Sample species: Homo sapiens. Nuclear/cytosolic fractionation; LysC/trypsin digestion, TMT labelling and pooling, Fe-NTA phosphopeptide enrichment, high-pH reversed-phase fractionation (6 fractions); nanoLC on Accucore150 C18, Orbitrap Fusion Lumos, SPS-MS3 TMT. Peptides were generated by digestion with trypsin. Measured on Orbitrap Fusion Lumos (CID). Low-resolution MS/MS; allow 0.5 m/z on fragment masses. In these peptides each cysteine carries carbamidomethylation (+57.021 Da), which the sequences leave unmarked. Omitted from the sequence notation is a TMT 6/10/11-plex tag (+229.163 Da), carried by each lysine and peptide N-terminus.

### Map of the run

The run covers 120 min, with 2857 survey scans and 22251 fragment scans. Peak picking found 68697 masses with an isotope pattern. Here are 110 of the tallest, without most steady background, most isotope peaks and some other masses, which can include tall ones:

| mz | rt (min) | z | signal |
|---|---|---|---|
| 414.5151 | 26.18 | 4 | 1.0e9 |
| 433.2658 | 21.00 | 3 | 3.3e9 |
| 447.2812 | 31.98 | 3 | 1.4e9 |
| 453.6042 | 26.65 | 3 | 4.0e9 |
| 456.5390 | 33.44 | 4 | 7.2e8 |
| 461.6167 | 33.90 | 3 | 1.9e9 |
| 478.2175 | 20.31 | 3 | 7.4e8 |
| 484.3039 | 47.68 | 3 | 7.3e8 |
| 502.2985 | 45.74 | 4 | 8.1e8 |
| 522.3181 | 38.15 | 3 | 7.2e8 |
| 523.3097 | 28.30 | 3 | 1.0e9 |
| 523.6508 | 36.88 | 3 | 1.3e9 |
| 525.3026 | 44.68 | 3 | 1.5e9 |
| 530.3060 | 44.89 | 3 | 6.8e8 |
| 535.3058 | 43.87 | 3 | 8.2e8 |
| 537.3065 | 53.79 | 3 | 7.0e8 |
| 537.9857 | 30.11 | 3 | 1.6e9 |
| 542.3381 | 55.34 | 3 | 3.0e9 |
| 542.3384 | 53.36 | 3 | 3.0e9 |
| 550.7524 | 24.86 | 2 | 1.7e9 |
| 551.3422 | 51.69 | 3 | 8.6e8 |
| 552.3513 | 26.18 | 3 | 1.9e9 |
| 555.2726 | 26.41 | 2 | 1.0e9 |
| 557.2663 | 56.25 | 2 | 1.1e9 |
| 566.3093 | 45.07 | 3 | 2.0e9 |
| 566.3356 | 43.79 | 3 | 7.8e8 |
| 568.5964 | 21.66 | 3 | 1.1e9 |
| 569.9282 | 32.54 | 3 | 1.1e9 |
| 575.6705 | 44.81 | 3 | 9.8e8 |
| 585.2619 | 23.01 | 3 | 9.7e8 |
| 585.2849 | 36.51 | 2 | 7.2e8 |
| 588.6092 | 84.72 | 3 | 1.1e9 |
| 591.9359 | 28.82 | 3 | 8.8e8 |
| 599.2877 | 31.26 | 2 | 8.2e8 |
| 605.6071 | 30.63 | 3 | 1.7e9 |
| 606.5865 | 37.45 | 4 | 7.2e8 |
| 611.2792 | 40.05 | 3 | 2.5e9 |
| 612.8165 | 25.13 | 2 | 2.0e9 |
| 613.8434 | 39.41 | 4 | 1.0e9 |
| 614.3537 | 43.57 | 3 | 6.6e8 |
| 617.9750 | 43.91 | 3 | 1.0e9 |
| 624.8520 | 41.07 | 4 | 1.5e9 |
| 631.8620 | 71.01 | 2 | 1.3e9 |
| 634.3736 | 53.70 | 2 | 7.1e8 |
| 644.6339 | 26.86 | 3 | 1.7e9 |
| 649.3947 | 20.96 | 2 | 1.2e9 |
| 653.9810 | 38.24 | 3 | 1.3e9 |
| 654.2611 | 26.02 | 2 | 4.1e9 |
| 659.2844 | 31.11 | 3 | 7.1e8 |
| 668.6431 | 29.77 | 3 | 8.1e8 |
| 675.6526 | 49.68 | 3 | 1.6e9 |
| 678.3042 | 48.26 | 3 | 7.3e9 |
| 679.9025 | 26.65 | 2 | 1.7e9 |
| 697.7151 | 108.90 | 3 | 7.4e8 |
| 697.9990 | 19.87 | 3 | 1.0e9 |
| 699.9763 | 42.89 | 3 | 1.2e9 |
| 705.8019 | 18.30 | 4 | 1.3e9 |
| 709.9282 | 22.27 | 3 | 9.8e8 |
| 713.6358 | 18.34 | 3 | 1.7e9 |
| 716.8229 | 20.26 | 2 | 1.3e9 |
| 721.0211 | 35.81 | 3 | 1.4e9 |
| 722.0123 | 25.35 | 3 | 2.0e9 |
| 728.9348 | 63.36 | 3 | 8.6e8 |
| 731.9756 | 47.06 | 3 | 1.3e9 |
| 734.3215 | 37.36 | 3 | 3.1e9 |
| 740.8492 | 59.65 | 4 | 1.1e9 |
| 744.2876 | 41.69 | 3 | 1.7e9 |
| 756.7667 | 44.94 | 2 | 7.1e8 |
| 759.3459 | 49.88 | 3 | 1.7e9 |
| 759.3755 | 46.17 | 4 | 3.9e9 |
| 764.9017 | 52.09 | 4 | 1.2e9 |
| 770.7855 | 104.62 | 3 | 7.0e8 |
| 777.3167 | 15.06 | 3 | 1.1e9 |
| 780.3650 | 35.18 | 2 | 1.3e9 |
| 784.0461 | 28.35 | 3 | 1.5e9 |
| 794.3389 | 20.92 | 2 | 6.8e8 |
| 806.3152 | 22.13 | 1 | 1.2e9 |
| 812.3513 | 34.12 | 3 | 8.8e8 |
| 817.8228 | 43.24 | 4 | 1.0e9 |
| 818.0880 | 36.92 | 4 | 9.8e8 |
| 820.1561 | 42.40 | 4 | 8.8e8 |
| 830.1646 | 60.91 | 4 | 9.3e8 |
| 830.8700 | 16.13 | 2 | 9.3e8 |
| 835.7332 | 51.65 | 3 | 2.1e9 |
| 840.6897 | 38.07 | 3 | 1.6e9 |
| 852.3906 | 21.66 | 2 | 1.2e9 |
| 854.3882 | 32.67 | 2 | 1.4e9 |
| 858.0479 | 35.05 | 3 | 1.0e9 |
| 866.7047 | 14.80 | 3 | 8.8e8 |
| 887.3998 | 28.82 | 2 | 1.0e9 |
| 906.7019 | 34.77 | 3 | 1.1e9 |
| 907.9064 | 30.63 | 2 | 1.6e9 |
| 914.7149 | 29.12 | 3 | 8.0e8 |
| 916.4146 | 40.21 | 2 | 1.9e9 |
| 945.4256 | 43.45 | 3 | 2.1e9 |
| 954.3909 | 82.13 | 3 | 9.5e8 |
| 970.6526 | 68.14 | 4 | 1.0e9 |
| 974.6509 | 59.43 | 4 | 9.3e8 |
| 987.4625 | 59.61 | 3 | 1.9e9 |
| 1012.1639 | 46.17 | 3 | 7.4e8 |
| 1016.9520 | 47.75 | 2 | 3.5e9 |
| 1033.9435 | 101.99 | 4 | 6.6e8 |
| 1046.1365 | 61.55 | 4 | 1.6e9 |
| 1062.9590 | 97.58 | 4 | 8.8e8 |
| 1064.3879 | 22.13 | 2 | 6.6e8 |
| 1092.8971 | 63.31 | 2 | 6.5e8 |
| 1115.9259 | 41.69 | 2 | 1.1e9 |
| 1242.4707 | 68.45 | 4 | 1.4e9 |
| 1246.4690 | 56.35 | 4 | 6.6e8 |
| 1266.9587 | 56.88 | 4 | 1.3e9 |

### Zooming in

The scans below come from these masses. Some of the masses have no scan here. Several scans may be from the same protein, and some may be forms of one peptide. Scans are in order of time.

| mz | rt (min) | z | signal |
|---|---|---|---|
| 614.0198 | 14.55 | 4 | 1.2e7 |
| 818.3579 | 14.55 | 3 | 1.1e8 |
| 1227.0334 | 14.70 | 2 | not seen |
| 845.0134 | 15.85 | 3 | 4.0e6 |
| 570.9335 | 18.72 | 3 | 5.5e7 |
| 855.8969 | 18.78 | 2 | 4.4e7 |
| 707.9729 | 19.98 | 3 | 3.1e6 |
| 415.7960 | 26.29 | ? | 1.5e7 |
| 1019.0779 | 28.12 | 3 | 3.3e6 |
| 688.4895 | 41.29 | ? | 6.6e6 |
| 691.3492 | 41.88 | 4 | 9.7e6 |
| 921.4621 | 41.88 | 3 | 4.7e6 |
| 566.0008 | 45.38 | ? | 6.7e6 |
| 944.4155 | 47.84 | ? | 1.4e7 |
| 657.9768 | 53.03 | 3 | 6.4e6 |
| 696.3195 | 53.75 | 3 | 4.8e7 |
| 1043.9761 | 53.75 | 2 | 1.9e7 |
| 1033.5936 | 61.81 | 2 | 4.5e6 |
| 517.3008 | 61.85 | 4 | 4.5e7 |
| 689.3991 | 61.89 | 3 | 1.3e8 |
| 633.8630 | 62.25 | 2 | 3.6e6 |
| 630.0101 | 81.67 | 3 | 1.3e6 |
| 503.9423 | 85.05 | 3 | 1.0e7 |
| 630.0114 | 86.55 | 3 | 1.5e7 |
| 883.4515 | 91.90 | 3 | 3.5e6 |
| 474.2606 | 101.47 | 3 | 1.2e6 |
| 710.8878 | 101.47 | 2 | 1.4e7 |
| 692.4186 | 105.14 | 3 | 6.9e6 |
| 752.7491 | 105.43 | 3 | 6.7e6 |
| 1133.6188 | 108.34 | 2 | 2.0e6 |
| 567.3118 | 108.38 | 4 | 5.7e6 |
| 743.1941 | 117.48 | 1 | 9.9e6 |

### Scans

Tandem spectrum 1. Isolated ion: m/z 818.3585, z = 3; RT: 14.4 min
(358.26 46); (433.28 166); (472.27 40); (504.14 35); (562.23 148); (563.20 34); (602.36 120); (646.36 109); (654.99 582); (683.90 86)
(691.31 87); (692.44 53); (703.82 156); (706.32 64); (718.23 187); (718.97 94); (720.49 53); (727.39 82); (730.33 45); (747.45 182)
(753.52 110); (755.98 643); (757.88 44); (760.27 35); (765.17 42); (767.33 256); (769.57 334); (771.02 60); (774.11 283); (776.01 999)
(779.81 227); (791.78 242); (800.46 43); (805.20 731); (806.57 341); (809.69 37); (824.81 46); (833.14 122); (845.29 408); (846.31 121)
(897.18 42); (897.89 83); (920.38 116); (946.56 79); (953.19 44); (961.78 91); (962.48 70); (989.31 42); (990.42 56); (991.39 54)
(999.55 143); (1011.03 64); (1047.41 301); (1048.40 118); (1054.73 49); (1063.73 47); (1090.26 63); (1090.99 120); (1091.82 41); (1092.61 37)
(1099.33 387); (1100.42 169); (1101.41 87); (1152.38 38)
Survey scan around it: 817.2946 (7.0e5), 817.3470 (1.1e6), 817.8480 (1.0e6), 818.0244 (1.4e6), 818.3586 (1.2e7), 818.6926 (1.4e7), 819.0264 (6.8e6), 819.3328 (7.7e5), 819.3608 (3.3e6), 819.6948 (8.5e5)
Fragment ions:
mz,ion
433.28,y2
472.27,b2
562.23,y3
563.20,y3 isotope
602.36,b9++
654.99,y9-H3PO4++
683.90,b10++
691.31,y4
703.82,y9++
718.23,b11-H3PO4++
730.33,b5
755.98,y11-H3PO4++
767.33,b11++
776.01,b12-H3PO4++
805.20,y5 or y11++
824.81,b12++
845.29,b6
846.31,b6 isotope
897.18,b14-H3PO4++
920.38,y6
961.78,b15-H3PO4++
989.31,y7-H3PO4
990.42,b16-H3PO4++
999.55,y16-H3PO4++
1011.03,b15++
1047.41,b8
1152.38,y8-H3PO4
Match: QNGSNDSDRYS[+79.9663]DNEEGK
Confidence in the match: firm
From: Lamina-associated polypeptide 2, isoform alpha (TMPO, P42166)

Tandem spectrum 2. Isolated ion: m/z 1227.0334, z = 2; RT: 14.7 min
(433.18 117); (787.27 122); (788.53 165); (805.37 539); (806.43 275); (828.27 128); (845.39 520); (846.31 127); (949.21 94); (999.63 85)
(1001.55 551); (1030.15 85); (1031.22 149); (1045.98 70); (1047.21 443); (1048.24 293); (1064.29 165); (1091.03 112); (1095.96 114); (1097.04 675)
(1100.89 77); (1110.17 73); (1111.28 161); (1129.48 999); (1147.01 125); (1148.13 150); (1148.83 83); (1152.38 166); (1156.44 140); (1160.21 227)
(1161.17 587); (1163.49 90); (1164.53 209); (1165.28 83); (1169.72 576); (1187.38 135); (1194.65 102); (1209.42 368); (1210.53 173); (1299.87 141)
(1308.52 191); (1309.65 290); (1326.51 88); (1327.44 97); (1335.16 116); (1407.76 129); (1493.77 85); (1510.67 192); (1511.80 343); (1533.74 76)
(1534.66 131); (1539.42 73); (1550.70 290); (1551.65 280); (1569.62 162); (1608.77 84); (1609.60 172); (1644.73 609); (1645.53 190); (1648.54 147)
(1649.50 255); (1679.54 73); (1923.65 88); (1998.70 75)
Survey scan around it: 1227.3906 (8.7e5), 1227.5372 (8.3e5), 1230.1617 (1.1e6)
Fragment ions:
mz,ion
433.18,y2
788.53,y5-NH3
805.37,y5
806.43,y5 isotope
828.27,b6-NH3
845.39,b6
846.31,b6 isotope
999.63,y16-H3PO4++
1110.17,b8-NH3
1309.65,y9-NH3
1326.51,y9
1510.67,y11-H3PO4
1533.74,b11
1550.70,b12-H3PO4
1551.65,b12-H3PO4 isotope
1608.77,y11
1648.54,b12
Match: QNGSNDS[+79.9663]DRYSDNEEGK
Confidence in the match: tentative
Other candidates: QNGSNDSDRYS[+79.9663]DNEEGK (speculative)
Same sequence; the site is what is uncertain.
From: Lamina-associated polypeptide 2, isoform alpha (TMPO, P42166)

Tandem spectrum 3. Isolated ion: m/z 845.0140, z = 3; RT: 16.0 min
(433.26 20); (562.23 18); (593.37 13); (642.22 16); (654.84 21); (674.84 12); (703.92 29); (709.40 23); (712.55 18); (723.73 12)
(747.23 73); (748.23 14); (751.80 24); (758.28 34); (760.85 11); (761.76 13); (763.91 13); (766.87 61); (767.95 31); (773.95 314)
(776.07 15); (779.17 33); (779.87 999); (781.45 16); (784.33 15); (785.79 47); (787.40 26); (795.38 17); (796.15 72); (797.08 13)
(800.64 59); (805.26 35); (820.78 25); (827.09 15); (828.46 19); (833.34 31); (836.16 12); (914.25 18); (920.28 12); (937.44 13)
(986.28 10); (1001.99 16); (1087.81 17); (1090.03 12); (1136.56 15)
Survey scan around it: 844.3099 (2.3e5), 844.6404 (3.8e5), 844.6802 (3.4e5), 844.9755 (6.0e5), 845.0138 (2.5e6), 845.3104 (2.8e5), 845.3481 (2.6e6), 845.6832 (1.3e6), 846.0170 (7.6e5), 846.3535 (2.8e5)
Fragment ions:
mz,ion
433.26,y2
654.84,y9-H3PO4++
703.92,y9++
758.28,b11-H3PO4++
787.40,y5-H2O
805.26,y5
Match: QNGSNDS[+79.9663]DRYS[+79.9663]DNEEGK
Confidence in the match: fair
Other candidates: QNGS[+79.9663]NDSDRYS[+79.9663]DNEEGK (speculative)
Same sequence; the site is what is uncertain.
From: Lamina-associated polypeptide 2, isoform alpha (TMPO, P42166)

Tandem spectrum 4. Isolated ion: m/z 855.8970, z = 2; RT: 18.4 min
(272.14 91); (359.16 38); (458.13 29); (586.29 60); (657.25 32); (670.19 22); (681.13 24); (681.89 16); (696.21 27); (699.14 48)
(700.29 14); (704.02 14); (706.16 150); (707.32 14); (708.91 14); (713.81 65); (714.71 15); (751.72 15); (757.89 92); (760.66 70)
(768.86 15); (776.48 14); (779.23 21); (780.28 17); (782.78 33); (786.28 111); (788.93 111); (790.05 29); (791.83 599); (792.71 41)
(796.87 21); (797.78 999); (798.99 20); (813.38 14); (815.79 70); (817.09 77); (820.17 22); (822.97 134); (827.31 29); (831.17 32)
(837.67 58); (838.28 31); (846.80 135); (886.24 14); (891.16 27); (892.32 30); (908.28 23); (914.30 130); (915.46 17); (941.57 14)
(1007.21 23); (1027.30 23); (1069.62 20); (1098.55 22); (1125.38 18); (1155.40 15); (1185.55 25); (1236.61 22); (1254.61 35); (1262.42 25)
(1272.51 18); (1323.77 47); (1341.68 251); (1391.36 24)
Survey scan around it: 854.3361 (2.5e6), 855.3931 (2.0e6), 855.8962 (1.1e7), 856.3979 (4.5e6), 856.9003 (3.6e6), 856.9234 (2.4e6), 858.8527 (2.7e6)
Fragment ions:
mz,ion
272.14,y2
359.16,b1
458.13,b2
586.29,b3
657.25,b4
699.14,y7-H3PO4
779.23,y7-H2O
786.28,b5
827.31,y8-H3PO4
846.80,prec-H2O++
908.28,y8-NH3
914.30,b6
915.46,b6 isotope
1027.30,y10-H3PO4
1098.55,b8
1155.40,y11-H3PO4
1185.55,b9
1341.68,b11-H3PO4
Match: EVQAEQPSSSS[+79.9663]PR
Confidence in the match: good
From: RNA-binding motif protein, X-linked 2 (RBMX2, Q9Y388)

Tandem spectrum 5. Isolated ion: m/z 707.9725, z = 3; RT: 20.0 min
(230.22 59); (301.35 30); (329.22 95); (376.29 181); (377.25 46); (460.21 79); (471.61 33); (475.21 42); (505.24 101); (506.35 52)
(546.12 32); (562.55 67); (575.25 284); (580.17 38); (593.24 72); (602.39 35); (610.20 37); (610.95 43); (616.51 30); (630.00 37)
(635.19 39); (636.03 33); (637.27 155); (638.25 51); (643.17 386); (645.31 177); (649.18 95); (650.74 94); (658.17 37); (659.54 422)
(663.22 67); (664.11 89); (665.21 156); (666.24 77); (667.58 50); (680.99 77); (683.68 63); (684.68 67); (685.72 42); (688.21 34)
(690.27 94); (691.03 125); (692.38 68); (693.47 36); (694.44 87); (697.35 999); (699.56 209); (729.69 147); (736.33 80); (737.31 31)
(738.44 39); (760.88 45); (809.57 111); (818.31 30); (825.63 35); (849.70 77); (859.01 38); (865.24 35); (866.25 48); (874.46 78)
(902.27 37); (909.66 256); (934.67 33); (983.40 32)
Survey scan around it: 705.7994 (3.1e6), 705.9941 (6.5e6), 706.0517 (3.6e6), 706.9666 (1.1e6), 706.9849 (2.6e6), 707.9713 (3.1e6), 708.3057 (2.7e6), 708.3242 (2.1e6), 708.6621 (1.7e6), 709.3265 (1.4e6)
Fragment ions:
mz,ion
376.29,y1
377.25,y1 isotope
505.24,y2
580.17,b9-H3PO4++
665.21,y3
666.24,y3 isotope
736.33,y4
737.31,y4 isotope
738.44,y10++
809.57,b12++
Match: NESSNAS[+79.9663]EEEACEK
Confidence in the match: fair
Other candidates: NESS[+79.9663]NASEEEACEK (speculative); NES[+79.9663]SNASEEEACEK (speculative)
Same sequence; the site is what is uncertain.
From: Ran-binding protein 3 (RANBP3, Q9H6Z4)

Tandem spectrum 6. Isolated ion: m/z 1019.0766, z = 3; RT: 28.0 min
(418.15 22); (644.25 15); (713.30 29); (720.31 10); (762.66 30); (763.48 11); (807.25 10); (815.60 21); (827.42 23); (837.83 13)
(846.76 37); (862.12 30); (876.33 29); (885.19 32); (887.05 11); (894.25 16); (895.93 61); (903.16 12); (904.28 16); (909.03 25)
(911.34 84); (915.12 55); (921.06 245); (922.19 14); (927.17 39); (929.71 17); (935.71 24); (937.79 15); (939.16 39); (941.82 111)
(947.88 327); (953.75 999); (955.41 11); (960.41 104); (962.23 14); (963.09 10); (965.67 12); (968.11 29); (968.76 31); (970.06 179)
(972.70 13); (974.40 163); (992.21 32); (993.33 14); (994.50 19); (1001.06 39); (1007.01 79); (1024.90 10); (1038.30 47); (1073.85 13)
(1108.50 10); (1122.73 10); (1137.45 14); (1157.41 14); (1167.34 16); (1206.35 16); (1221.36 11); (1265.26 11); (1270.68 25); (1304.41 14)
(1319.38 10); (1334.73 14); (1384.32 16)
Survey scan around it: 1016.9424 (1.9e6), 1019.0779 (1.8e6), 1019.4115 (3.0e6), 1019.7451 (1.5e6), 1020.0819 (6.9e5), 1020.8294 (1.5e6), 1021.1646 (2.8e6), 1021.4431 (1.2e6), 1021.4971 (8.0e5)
Fragment ions:
mz,ion
713.30,b5-H3PO4
827.42,b11-H3PO4++
895.93,y15++
911.34,b12-H3PO4++
953.75,y16++
Match: STPES[+79.9663]GDS[+79.9663]DKES[+79.9663]VGSSSTSNEGGR
Confidence in the match: fair
Other candidates: ST[+79.9663]PESGDS[+79.9663]DKES[+79.9663]VGSSSTSNEGGR (speculative); S[+79.9663]TPESGDS[+79.9663]DKES[+79.9663]VGSSSTSNEGGR (speculative)
Same sequence; the site is what is uncertain.
From: OTU domain-containing protein 7B (OTUD7B, Q6GQQ9)

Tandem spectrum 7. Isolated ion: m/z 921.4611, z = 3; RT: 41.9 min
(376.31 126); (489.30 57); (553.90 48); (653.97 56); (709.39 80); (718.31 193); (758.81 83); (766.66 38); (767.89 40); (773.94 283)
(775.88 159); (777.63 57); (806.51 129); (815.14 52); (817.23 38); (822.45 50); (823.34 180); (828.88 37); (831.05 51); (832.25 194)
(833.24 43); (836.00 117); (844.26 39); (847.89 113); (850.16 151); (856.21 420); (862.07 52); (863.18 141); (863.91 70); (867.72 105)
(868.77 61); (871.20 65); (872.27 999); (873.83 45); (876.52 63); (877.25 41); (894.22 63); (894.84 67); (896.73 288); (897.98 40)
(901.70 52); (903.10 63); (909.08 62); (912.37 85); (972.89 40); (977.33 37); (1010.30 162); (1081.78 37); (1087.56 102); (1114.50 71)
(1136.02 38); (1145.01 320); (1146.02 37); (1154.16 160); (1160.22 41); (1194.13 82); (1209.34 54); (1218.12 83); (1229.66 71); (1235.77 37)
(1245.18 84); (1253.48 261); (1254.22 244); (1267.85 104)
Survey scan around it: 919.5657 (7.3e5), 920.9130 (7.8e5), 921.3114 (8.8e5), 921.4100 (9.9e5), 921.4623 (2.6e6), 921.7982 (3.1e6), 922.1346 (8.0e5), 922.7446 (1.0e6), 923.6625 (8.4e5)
Fragment ions:
mz,ion
376.31,y1
489.30,y4++
553.90,y5++
653.97,y7++
718.31,y8++
775.88,y9++
828.88,b10++
844.26,b11-H3PO4++
1087.56,b13-H3PO4++
1114.50,b6-H3PO4
1145.01,b14-H3PO4++
1194.13,b14++
1229.66,b7-H3PO4
1235.77,y6
Match: DKEVS[+79.9663]DDEAEEKEDK
Confidence in the match: firm
From: Heat shock protein HSP 90-alpha (HSP90AA1, P07900)

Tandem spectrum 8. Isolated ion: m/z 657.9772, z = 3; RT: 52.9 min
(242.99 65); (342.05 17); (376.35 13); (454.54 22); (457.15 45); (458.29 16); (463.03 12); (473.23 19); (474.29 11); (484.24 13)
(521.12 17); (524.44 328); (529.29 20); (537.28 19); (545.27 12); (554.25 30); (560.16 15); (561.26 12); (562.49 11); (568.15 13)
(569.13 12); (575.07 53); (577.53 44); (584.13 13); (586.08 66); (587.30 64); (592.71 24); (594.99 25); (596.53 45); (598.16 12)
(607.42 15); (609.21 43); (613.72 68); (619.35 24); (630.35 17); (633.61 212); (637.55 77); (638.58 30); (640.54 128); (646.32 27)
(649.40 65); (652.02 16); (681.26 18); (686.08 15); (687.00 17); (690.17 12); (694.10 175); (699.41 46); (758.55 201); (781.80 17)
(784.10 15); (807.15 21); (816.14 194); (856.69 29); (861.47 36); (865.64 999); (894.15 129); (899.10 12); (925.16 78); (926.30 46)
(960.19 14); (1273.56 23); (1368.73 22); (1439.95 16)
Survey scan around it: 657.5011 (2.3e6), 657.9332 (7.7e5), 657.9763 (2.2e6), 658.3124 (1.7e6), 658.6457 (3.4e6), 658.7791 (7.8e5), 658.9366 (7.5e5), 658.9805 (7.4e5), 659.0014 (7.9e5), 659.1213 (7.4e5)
Fragment ions:
mz,ion
242.99,y2
457.15,y4
458.29,y4 isotope
524.44,b5++
575.07,b3
586.08,y5
592.71,y9-H3PO4++
633.61,y9-NH3++
637.55,b7++
694.10,b8++
758.55,b9++ or y12-H3PO4++
816.14,b10++
865.64,b11++
894.15,b12++
925.16,y8
926.30,y8 isotope
1273.56,b7
1368.73,b8-H2O
Match: ESEDKPEIEDVGS[+79.9663]
Confidence in the match: firm
From: Heat shock protein HSP 90-alpha (HSP90AA1, P07900)

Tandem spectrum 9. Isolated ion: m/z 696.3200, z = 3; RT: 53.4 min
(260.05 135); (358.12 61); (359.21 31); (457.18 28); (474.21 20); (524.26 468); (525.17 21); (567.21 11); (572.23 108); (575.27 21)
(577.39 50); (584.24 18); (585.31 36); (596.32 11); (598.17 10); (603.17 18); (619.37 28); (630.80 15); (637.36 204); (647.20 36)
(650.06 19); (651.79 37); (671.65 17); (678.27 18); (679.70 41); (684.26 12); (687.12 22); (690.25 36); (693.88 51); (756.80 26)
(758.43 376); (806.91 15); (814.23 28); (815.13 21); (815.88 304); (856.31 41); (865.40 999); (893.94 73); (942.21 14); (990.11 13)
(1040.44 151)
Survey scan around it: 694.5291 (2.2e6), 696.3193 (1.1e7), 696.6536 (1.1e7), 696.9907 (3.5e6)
Relative to scan 8, this peptide measures about 115.03 Da heavier. The peaks in common include scan 8's b3, b5++, b7++, b8++ and b12++. Shifted by that mass: that scan's y2 to 358.12 (y3 here), y4 to 572.23 (y5 here), y8 to 1040.44 (y9 here).
Fragment ions:
mz,ion
260.05,y3-H3PO4
358.12,y3
457.18,y4
474.21,y5-H3PO4
524.26,b5++
572.23,y5
575.27,b3
637.36,b7++
693.88,b8++
756.80,y11++
758.43,b9++
814.23,y7
815.88,b10++ or y13-H3PO4++
893.94,b12++
1040.44,y9
Match: ESEDKPEIEDVGS[+79.9663]D
Confidence in the match: firm
From: Heat shock protein HSP 90-alpha (HSP90AA1, P07900)

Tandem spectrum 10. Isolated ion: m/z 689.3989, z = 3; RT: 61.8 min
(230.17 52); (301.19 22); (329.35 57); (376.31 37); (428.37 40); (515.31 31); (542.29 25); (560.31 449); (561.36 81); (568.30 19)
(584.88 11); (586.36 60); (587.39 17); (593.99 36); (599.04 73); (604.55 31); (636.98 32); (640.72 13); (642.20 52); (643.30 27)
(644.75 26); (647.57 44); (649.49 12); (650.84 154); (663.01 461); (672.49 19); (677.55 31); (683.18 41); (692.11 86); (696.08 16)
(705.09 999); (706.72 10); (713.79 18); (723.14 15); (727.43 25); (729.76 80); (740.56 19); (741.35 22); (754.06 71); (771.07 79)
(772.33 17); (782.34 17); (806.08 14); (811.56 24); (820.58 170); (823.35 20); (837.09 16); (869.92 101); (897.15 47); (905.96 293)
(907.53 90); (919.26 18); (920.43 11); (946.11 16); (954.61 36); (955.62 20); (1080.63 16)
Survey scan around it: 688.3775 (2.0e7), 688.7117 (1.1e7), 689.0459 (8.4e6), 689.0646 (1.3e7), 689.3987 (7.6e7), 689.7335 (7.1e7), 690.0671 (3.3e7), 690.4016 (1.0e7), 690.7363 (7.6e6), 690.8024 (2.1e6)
Fragment ions:
mz,ion
301.19,a1
329.35,b1
376.31,y1
428.37,b2
515.31,b3
542.29,y3-H2O
560.31,y3
561.36,y3 isotope
586.36,b4
587.39,b4 isotope
593.99,y7-H3PO4++
599.04,b8++
663.01,b9++
692.11,y9-H3PO4++ or y8++
705.09,b10-H3PO4++
727.43,y10-H3PO4++
741.35,y4
771.07,y11-H3PO4++
869.92,y12++
Match: VVSAPVGKET[+79.9663]PSK
Confidence in the match: firm
From: Origin recognition complex subunit 2 (ORC2, Q13416)

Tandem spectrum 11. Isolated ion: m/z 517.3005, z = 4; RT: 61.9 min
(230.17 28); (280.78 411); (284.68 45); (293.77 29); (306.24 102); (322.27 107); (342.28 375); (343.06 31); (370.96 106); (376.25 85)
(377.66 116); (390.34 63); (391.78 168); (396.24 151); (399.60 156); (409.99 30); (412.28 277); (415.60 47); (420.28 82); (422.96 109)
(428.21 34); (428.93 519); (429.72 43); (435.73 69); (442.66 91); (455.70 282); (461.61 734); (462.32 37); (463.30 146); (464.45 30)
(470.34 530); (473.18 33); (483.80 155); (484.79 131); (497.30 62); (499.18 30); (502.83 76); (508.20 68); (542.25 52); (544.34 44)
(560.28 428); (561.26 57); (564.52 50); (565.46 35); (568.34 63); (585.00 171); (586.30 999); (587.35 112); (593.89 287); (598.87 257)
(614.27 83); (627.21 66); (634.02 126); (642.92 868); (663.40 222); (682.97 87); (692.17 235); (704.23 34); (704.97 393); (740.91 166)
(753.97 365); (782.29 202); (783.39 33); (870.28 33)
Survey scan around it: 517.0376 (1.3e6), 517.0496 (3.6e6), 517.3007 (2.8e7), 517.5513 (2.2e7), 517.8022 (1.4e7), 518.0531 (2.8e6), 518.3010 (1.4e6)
Same neutral mass as scan 10, in a different charge state and at about the same time. The peaks in common include that scan's b2, b4, b8++, b9++, y1 and y3.
Fragment ions:
mz,ion
280.78,y3++
322.27,y4-H3PO4++
342.28,b5++
376.25,y1
391.78,b6++
420.28,b7++
428.21,b2
428.93,y7+++
435.73,y5++
463.30,y2
464.45,y2 isotope
497.30,b3-H2O
542.25,y3-H2O
560.28,y3
561.26,y3 isotope
568.34,b4-H2O
586.30,b4
587.35,b4 isotope
593.89,y7-H3PO4++
598.87,b8++
614.27,y6++
642.92,y7++
663.40,b9++
692.17,y8++ or y9-H3PO4++
704.97,b10-H3PO4++
740.91,y9++
753.97,b10++
782.29,b6
783.39,b6 isotope
870.28,y5
Match: VVSAPVGKET[+79.9663]PSK
Confidence in the match: firm
From: Origin recognition complex subunit 2 (ORC2, Q13416)

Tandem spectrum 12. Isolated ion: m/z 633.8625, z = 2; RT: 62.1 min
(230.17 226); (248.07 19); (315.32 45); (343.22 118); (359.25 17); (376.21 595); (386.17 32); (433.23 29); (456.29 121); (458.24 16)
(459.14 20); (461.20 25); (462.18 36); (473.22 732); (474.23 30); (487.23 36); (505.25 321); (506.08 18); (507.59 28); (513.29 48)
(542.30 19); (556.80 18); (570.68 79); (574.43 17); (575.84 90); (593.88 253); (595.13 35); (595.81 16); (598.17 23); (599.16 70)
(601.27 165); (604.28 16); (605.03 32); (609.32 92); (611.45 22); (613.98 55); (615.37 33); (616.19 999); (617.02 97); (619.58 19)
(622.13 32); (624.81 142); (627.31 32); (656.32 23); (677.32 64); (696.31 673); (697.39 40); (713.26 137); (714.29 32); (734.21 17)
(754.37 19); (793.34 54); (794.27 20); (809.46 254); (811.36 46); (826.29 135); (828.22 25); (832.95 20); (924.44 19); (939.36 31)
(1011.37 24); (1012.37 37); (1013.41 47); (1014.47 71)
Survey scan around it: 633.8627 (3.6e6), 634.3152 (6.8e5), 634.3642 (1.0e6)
Fragment ions:
mz,ion
315.32,a1
343.22,b1
376.21,y1
456.29,b2
513.29,b3
624.81,prec-H2O++
656.32,y5-H3PO4
713.26,y6-H3PO4
714.29,y6-H3PO4 isotope
811.36,y6
Match: LLGGPGS[+79.9663]K
Confidence in the match: fair
From: (3R)-3-hydroxyacyl-CoA dehydrogenase (HSD17B8, Q92506), if the peptide is right

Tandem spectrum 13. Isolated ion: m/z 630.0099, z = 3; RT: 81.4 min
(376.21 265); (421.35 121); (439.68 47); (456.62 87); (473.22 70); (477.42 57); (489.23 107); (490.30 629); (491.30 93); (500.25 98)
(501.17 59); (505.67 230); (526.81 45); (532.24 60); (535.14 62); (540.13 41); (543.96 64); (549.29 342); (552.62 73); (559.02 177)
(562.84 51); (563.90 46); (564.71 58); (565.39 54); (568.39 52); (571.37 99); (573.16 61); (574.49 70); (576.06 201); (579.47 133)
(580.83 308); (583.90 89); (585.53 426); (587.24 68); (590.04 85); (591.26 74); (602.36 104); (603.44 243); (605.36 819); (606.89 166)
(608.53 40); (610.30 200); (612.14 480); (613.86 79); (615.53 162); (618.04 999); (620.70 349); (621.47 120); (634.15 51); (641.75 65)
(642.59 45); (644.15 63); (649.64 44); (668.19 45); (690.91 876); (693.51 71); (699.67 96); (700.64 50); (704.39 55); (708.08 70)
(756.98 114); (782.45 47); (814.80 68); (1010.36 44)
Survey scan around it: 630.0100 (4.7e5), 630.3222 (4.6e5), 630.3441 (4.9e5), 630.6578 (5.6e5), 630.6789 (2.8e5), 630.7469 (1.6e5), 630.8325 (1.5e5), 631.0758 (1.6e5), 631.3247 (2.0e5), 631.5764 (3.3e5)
Fragment ions:
mz,ion
376.21,y1
421.35,b7-H3PO4++
456.62,b8-H3PO4++
490.30,y2
491.30,y2 isotope
500.25,b9-H3PO4++
505.67,b8++
543.96,b10-H3PO4++
549.29,b9++
583.90,b10-H2O++
602.36,b4
603.44,y3
615.53,y9++
690.91,b12-H2O++
699.67,b12++
704.39,y4
708.08,b13-H3PO4++
756.98,b13++
1010.36,b8
Match: AISTGS[+79.9663]LASSTLNK
Confidence in the match: good
From: Tyrosine-protein phosphatase non-receptor type 13 (PTPN13, Q12923)

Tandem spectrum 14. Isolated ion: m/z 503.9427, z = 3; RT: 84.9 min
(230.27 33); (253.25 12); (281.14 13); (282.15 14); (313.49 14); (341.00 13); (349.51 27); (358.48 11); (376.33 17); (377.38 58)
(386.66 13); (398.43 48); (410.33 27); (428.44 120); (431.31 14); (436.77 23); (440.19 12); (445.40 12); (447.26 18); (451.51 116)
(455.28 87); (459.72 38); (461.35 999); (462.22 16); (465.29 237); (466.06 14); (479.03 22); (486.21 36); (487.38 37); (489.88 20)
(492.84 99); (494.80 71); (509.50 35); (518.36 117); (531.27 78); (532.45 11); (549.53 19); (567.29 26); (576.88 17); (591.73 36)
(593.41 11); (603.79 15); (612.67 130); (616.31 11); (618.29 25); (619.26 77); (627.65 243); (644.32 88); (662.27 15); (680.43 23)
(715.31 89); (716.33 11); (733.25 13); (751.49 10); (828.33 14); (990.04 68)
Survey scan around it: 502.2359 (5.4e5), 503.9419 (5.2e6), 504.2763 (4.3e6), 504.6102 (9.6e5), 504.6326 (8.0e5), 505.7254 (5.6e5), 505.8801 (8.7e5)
Fragment ions:
mz,ion
377.38,b1
398.43,y6++
492.84,b7++
518.36,y10-H3PO4++
531.27,b3
532.45,b3 isotope
567.29,y10++
619.26,b10-H3PO4++
644.32,b4
715.31,b5
716.33,b5 isotope
Match: FPGLALRPSS[+79.9663]R
Confidence in the match: tentative
Other candidates: FPGLALRPS[+79.9663]SR (tentative)
Same sequence; the site is what is uncertain.
From: Phosphatidylinositol 4,5-bisphosphate 5-phosphatase A (INPP5J, Q15735)

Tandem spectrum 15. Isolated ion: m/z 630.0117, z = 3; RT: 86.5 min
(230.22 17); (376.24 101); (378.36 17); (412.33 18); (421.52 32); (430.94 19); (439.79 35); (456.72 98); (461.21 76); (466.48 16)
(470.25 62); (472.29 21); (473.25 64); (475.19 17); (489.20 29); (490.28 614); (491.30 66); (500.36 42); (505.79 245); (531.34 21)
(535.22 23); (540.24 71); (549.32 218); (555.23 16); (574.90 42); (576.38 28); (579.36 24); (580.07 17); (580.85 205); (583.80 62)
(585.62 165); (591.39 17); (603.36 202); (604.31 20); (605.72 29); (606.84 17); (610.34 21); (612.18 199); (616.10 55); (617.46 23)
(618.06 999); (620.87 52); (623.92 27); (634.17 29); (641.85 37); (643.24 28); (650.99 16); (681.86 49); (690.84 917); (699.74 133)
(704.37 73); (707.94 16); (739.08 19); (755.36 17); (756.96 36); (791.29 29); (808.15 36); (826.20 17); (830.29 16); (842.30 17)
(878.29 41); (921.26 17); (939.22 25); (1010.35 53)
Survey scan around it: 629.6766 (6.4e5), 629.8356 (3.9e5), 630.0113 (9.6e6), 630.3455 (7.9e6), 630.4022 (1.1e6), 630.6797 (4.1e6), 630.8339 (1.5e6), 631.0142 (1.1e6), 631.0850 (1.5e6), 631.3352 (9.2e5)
The same precursor as scan 13, but 5 min later. A modification may sit on another residue here, which would move the fragments between the two sites. The peaks in common include that scan's b8++, b9++, b12++, b13++, y1, y2, y3 and y4.
Fragment ions:
mz,ion
376.24,y1
439.79,y6++
456.72,b8-H3PO4++
461.21,b7-H2O++
470.25,b7++
473.25,y2-NH3
490.28,y2
491.30,y2 isotope
500.36,b9-H3PO4++
505.79,b8++
540.24,b9-H2O++
549.32,b9++
583.80,b10-H2O++
603.36,y3
604.31,y3 isotope
643.24,b11++
690.84,b12-H2O++
699.74,b12++
704.37,y4
756.96,b13++
1010.35,b8
Match: AIS[+79.9663]TGSLASSTLNK
Confidence in the match: fair
Other candidates: AIST[+79.9663]GSLASSTLNK (speculative); AISTGS[+79.9663]LASSTLNK (speculative)
Same sequence; the site is what is uncertain.
From: Tyrosine-protein phosphatase non-receptor type 13 (PTPN13, Q12923)

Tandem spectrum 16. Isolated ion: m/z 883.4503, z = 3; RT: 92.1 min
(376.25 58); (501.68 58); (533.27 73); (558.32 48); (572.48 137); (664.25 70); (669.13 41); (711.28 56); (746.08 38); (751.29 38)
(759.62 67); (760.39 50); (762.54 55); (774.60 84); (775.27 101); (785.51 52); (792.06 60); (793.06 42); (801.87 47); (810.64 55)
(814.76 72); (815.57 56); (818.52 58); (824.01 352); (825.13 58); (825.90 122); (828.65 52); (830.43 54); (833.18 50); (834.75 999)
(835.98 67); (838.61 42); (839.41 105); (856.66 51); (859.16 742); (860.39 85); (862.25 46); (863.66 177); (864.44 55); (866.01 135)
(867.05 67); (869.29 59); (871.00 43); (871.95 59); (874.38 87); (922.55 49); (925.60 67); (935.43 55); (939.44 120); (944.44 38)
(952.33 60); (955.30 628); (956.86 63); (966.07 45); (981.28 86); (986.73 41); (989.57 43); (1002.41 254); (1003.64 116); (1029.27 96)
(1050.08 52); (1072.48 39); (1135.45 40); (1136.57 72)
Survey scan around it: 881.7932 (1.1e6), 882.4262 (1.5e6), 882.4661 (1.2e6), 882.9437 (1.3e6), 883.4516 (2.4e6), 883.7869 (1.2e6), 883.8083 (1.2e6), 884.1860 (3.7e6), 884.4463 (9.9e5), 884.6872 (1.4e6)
Fragment ions:
mz,ion
376.25,y1
664.25,y4
775.27,b11-H3PO4++ or y5-NH3
824.01,b11++
863.66,b12-H2O++
1002.41,y7
1050.08,b15++
Match: RLSCSELS[+79.9663]LYQPLQNSSK
Confidence in the match: fair
Other candidates: RLSCS[+79.9663]ELSLYQPLQNSSK (speculative); RLS[+79.9663]CSELSLYQPLQNSSK (speculative); RLSCSELSLY[+79.9663]QPLQNSSK (speculative)
Same sequence; the site is what is uncertain.
From: Tyrosine-protein phosphatase non-receptor type 13 (PTPN13, Q12923)

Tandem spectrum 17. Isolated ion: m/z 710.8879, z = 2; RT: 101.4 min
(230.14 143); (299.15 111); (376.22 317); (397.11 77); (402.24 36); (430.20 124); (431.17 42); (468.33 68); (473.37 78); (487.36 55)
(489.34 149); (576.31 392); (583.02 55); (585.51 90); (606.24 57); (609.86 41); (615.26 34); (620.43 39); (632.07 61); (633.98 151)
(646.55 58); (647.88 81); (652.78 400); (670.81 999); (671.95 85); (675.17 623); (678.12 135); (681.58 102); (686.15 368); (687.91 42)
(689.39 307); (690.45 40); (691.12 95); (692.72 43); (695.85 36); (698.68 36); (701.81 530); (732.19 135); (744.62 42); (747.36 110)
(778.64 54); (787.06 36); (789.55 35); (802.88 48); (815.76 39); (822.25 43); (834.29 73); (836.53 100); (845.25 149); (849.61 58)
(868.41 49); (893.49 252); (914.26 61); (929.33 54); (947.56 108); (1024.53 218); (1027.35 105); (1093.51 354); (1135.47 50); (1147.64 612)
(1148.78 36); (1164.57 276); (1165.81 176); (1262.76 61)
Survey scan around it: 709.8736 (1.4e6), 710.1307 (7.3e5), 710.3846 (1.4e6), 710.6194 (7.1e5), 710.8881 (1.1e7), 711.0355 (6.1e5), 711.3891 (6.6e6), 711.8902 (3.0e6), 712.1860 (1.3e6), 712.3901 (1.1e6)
Fragment ions:
mz,ion
376.22,y1
397.11,b1
430.20,b2-H3PO4
431.17,b2-H3PO4 isotope
487.36,b3-H3PO4
489.34,y2
576.31,y3
689.39,y4
690.45,y4 isotope
701.81,prec-H2O++
732.19,b4
747.36,b5-H3PO4
834.29,b6-H3PO4
836.53,y5
845.25,b5
893.49,y6
914.26,b6-H2O
947.56,b7-H3PO4
1024.53,y7
1027.35,b7-H2O
Match: S[+79.9663]MGFLSIK
Confidence in the match: firm
From: Tyrosine-protein phosphatase non-receptor type 13 (PTPN13, Q12923)

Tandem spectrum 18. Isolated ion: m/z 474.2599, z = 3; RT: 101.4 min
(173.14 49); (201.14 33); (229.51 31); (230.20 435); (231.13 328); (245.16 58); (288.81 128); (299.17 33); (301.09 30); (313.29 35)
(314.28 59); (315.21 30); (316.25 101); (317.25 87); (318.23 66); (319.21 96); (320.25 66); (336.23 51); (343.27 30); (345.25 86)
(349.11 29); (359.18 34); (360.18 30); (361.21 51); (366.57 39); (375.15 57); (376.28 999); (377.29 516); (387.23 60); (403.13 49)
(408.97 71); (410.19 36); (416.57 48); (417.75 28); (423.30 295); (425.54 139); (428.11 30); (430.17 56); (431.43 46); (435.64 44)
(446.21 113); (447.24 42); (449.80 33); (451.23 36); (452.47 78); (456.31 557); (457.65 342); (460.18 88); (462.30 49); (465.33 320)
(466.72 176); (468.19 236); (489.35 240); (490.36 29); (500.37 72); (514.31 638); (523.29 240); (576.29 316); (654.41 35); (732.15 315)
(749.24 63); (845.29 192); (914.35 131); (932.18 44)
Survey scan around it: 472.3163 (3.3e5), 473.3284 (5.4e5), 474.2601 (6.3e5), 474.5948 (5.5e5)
Same neutral mass as scan 17, in a different charge state and at about the same time. Recurring here: scan 17's b4, b5, y1, y2 and y3.
Fragment ions:
mz,ion
288.81,y3++
345.25,y4++
359.18,y1-NH3
376.28,y1
423.30,b5++
430.17,b2-H3PO4
457.65,b6-H2O++
466.72,b6++
468.19,prec-H2O+++
489.35,y2
490.36,y2 isotope
514.31,b7-H2O++
523.29,b7++
576.29,y3
732.15,b4
845.29,b5
914.35,b6-H2O
Match: S[+79.9663]MGFLSIK
Confidence in the match: firm
From: Tyrosine-protein phosphatase non-receptor type 13 (PTPN13, Q12923)

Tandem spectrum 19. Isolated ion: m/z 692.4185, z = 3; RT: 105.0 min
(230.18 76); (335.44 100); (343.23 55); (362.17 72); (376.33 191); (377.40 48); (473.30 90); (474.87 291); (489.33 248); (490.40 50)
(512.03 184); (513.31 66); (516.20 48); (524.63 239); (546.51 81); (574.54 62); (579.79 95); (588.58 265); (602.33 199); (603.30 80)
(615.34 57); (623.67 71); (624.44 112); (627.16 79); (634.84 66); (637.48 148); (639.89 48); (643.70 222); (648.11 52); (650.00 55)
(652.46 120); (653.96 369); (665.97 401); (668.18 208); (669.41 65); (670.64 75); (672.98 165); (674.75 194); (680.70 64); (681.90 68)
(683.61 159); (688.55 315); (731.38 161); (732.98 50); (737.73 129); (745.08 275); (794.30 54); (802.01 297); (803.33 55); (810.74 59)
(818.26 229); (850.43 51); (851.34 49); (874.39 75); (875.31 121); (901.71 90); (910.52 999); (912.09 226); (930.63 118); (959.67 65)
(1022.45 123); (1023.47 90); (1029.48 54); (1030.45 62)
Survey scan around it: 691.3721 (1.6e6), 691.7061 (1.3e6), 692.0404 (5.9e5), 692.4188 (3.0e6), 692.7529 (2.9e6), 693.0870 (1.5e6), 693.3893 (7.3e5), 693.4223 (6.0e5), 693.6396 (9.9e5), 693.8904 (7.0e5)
Fragment ions:
mz,ion
335.44,b4++
343.23,b1
376.33,y1
377.40,y1 isotope
474.87,b7-H3PO4++
489.33,y2
490.40,y2 isotope
513.31,b3
524.63,b8-H3PO4++
588.58,b9-H3PO4++
602.33,y3
603.30,y3 isotope
637.48,b9++
652.46,b4-NH3
672.98,b10++
688.55,b11-H3PO4++
731.38,y4
732.98,y11-H3PO4++
737.73,b11++
745.08,b12-H3PO4++
850.43,b13++
930.63,y6
Match: LAVRPLS[+79.9663]VQAEILK
Confidence in the match: firm
From: Tyrosine-protein phosphatase non-receptor type 13 (PTPN13, Q12923)

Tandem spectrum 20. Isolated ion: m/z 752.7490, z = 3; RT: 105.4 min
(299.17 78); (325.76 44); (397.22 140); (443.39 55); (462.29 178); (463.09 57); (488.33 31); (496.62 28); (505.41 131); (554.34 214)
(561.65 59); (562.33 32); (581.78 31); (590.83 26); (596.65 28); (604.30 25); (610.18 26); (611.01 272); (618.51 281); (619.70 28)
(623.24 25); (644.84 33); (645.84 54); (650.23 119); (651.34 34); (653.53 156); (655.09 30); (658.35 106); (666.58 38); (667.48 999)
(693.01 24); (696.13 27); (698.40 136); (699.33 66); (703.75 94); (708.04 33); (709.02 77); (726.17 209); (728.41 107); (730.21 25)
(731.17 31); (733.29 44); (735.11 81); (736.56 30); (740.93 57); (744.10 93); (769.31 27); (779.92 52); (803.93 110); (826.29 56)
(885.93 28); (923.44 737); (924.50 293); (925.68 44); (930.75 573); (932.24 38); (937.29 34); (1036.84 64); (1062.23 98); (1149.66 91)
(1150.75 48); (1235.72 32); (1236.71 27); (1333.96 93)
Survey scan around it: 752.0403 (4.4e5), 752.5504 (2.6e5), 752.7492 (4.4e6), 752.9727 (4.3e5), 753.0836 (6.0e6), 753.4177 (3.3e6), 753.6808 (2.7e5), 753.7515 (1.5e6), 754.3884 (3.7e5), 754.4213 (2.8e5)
Fragment ions:
mz,ion
397.22,b1
462.29,y9++
488.33,y4
505.41,b8-H3PO4++
554.34,b8++
561.65,b9-H3PO4++
611.01,b9++
618.51,b10-H3PO4++
650.23,b3
651.34,b3 isotope
658.35,b10-H2O++
667.48,b10++
698.40,y6
699.33,y6 isotope
731.17,b13-H3PO4++
744.10,b12++
769.31,y7
803.93,y16++
923.44,y9
924.50,y9 isotope
930.75,y18++
1149.66,y11
1150.75,y11 isotope
1235.72,b10-H3PO4
1236.71,b10-H3PO4 isotope
Match: S[+79.9663]PRPTGSDLLPGAPILSLR
Confidence in the match: firm
From: Serine/threonine-protein kinase 11-interacting protein (STK11IP, Q8N1F8)

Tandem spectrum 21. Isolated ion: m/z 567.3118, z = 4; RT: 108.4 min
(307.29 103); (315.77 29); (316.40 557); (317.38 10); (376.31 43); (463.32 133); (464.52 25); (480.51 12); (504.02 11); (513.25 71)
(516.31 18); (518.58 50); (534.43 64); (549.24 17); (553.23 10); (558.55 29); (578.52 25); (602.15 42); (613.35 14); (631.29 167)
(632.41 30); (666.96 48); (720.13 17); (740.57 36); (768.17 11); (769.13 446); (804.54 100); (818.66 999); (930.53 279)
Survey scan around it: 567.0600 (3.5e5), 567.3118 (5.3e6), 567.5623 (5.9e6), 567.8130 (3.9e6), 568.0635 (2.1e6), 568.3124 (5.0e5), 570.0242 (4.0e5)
Fragment ions:
mz,ion
307.29,y4-H2O++
316.40,y4++
376.31,y1
463.32,y2
464.52,y2 isotope
534.43,y3
631.29,y4
632.41,y4 isotope
666.96,b10++
740.57,b11++
769.13,b12++
818.66,b13++
Match: ILSDVTHS[+79.9663]AVFGVPASK
Confidence in the match: tentative
Other candidates: ILS[+79.9663]DVTHSAVFGVPASK (speculative); ILSDVT[+79.9663]HSAVFGVPASK (speculative)
Same sequence; the site is what is uncertain.
From: AP2-associated protein kinase 1 (AAK1, Q2M2I8)

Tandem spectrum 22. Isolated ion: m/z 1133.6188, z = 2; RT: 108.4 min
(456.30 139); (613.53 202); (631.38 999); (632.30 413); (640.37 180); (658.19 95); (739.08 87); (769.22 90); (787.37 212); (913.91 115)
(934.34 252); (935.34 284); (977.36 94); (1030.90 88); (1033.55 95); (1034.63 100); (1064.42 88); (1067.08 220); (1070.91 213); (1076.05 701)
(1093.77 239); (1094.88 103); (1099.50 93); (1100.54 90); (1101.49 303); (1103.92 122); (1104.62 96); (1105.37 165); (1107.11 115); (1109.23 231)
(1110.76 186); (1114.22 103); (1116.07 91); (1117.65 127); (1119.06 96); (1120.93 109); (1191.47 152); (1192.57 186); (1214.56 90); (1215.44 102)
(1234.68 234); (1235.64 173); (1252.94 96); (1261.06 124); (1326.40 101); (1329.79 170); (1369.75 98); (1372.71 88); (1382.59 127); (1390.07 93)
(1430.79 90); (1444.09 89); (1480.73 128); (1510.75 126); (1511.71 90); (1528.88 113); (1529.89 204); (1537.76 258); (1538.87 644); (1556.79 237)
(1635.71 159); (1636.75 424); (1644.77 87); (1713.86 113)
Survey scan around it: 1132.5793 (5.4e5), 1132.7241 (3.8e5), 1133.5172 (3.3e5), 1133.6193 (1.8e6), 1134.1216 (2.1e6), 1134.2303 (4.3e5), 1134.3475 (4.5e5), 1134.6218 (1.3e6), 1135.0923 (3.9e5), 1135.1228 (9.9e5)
Fragment ions:
mz,ion
456.30,b2
631.38,y4
632.30,y4 isotope
640.37,b4-H3PO4
787.37,y6
934.34,y7
977.36,b7-H3PO4
1033.55,y8
1064.42,b8-H3PO4
1104.62,y9
1191.47,y10
1215.44,b9-H2O
1234.68,b10-H3PO4
1235.64,b10-H3PO4 isotope
1510.75,y13-H2O
1511.71,y13-H2O isotope
1528.88,y13
1537.76,b13-H3PO4
1635.71,b13
Match: ILS[+79.9663]DVTHSAVFGVPASK
Confidence in the match: fair
Other candidates: ILSDVT[+79.9663]HSAVFGVPASK (speculative)
Same sequence; the site is what is uncertain.
From: AP2-associated protein kinase 1 (AAK1, Q2M2I8)

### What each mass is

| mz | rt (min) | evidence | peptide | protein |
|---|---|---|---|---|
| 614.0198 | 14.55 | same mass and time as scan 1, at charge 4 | QNGSNDSDRYS[+79.9663]DNEEGK | TMPO |
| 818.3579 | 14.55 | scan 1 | QNGSNDSDRYS[+79.9663]DNEEGK | TMPO |
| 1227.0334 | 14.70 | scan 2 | QNGSNDS[+79.9663]DRYSDNEEGK (site uncertain) | TMPO |
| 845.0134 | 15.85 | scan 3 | QNGSNDS[+79.9663]DRYS[+79.9663]DNEEGK (site uncertain) | TMPO |
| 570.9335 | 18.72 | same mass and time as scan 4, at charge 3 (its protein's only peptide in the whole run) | EVQAEQPSSSS[+79.9663]PR | RBMX2 (rests on one peptide) |
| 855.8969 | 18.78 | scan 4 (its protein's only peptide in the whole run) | EVQAEQPSSSS[+79.9663]PR | RBMX2 (rests on one peptide) |
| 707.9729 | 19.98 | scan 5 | NESSNAS[+79.9663]EEEACEK (site uncertain) | RANBP3 |
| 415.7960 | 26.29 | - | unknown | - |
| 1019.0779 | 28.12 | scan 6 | STPES[+79.9663]GDS[+79.9663]DKES[+79.9663]VGSSSTSNEGGR (site uncertain) | OTUD7B |
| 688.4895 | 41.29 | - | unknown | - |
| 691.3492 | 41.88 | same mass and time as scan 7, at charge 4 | DKEVS[+79.9663]DDEAEEKEDK | HSP90AA1 |
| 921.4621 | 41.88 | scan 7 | DKEVS[+79.9663]DDEAEEKEDK | HSP90AA1 |
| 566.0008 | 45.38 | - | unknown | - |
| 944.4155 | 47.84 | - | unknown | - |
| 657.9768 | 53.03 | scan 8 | ESEDKPEIEDVGS[+79.9663] | HSP90AA1 |
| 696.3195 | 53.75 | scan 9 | ESEDKPEIEDVGS[+79.9663]D | HSP90AA1 |
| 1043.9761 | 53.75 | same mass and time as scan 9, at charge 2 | ESEDKPEIEDVGS[+79.9663]D | HSP90AA1 |
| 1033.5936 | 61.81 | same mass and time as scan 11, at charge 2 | VVSAPVGKET[+79.9663]PSK | ORC2 |
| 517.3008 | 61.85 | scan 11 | VVSAPVGKET[+79.9663]PSK | ORC2 |
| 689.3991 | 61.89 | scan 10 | VVSAPVGKET[+79.9663]PSK | ORC2 |
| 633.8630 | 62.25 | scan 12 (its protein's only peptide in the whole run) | LLGGPGS[+79.9663]K (uncertain) | HSD17B8, if the peptide is right (rests on one peptide) |
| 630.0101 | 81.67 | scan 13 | AISTGS[+79.9663]LASSTLNK | PTPN13 |
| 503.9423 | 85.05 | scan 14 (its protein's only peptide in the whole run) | FPGLALRPSS[+79.9663]R (site uncertain) | INPP5J (rests on one peptide) |
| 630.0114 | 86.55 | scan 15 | AIS[+79.9663]TGSLASSTLNK (site uncertain) | PTPN13 |
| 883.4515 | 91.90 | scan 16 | RLSCSELS[+79.9663]LYQPLQNSSK (site uncertain) | PTPN13 |
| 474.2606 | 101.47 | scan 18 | S[+79.9663]MGFLSIK | PTPN13 |
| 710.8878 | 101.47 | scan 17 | S[+79.9663]MGFLSIK | PTPN13 |
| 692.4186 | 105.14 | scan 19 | LAVRPLS[+79.9663]VQAEILK | PTPN13 |
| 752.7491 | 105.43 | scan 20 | S[+79.9663]PRPTGSDLLPGAPILSLR | STK11IP |
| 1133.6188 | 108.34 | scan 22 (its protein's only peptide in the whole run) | ILS[+79.9663]DVTHSAVFGVPASK (site uncertain) | AAK1 (rests on one peptide) |
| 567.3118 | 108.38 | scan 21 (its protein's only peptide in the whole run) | ILSDVTHS[+79.9663]AVFGVPASK (site uncertain) | AAK1 (rests on one peptide) |
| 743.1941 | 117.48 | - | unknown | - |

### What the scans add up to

- Scans 7, 8 and 9: 3 peptides of Heat shock protein HSP 90-alpha (HSP90AA1, P07900). These scans cover residues 227-241 and 251-264 of its 732 residues.
- Scans 13, 15, 16, 17, 18 and 19: 4 peptides of Tyrosine-protein phosphatase non-receptor type 13 (PTPN13, Q12923). These scans cover residues 240-247 and 906-951 of its 2485 residues.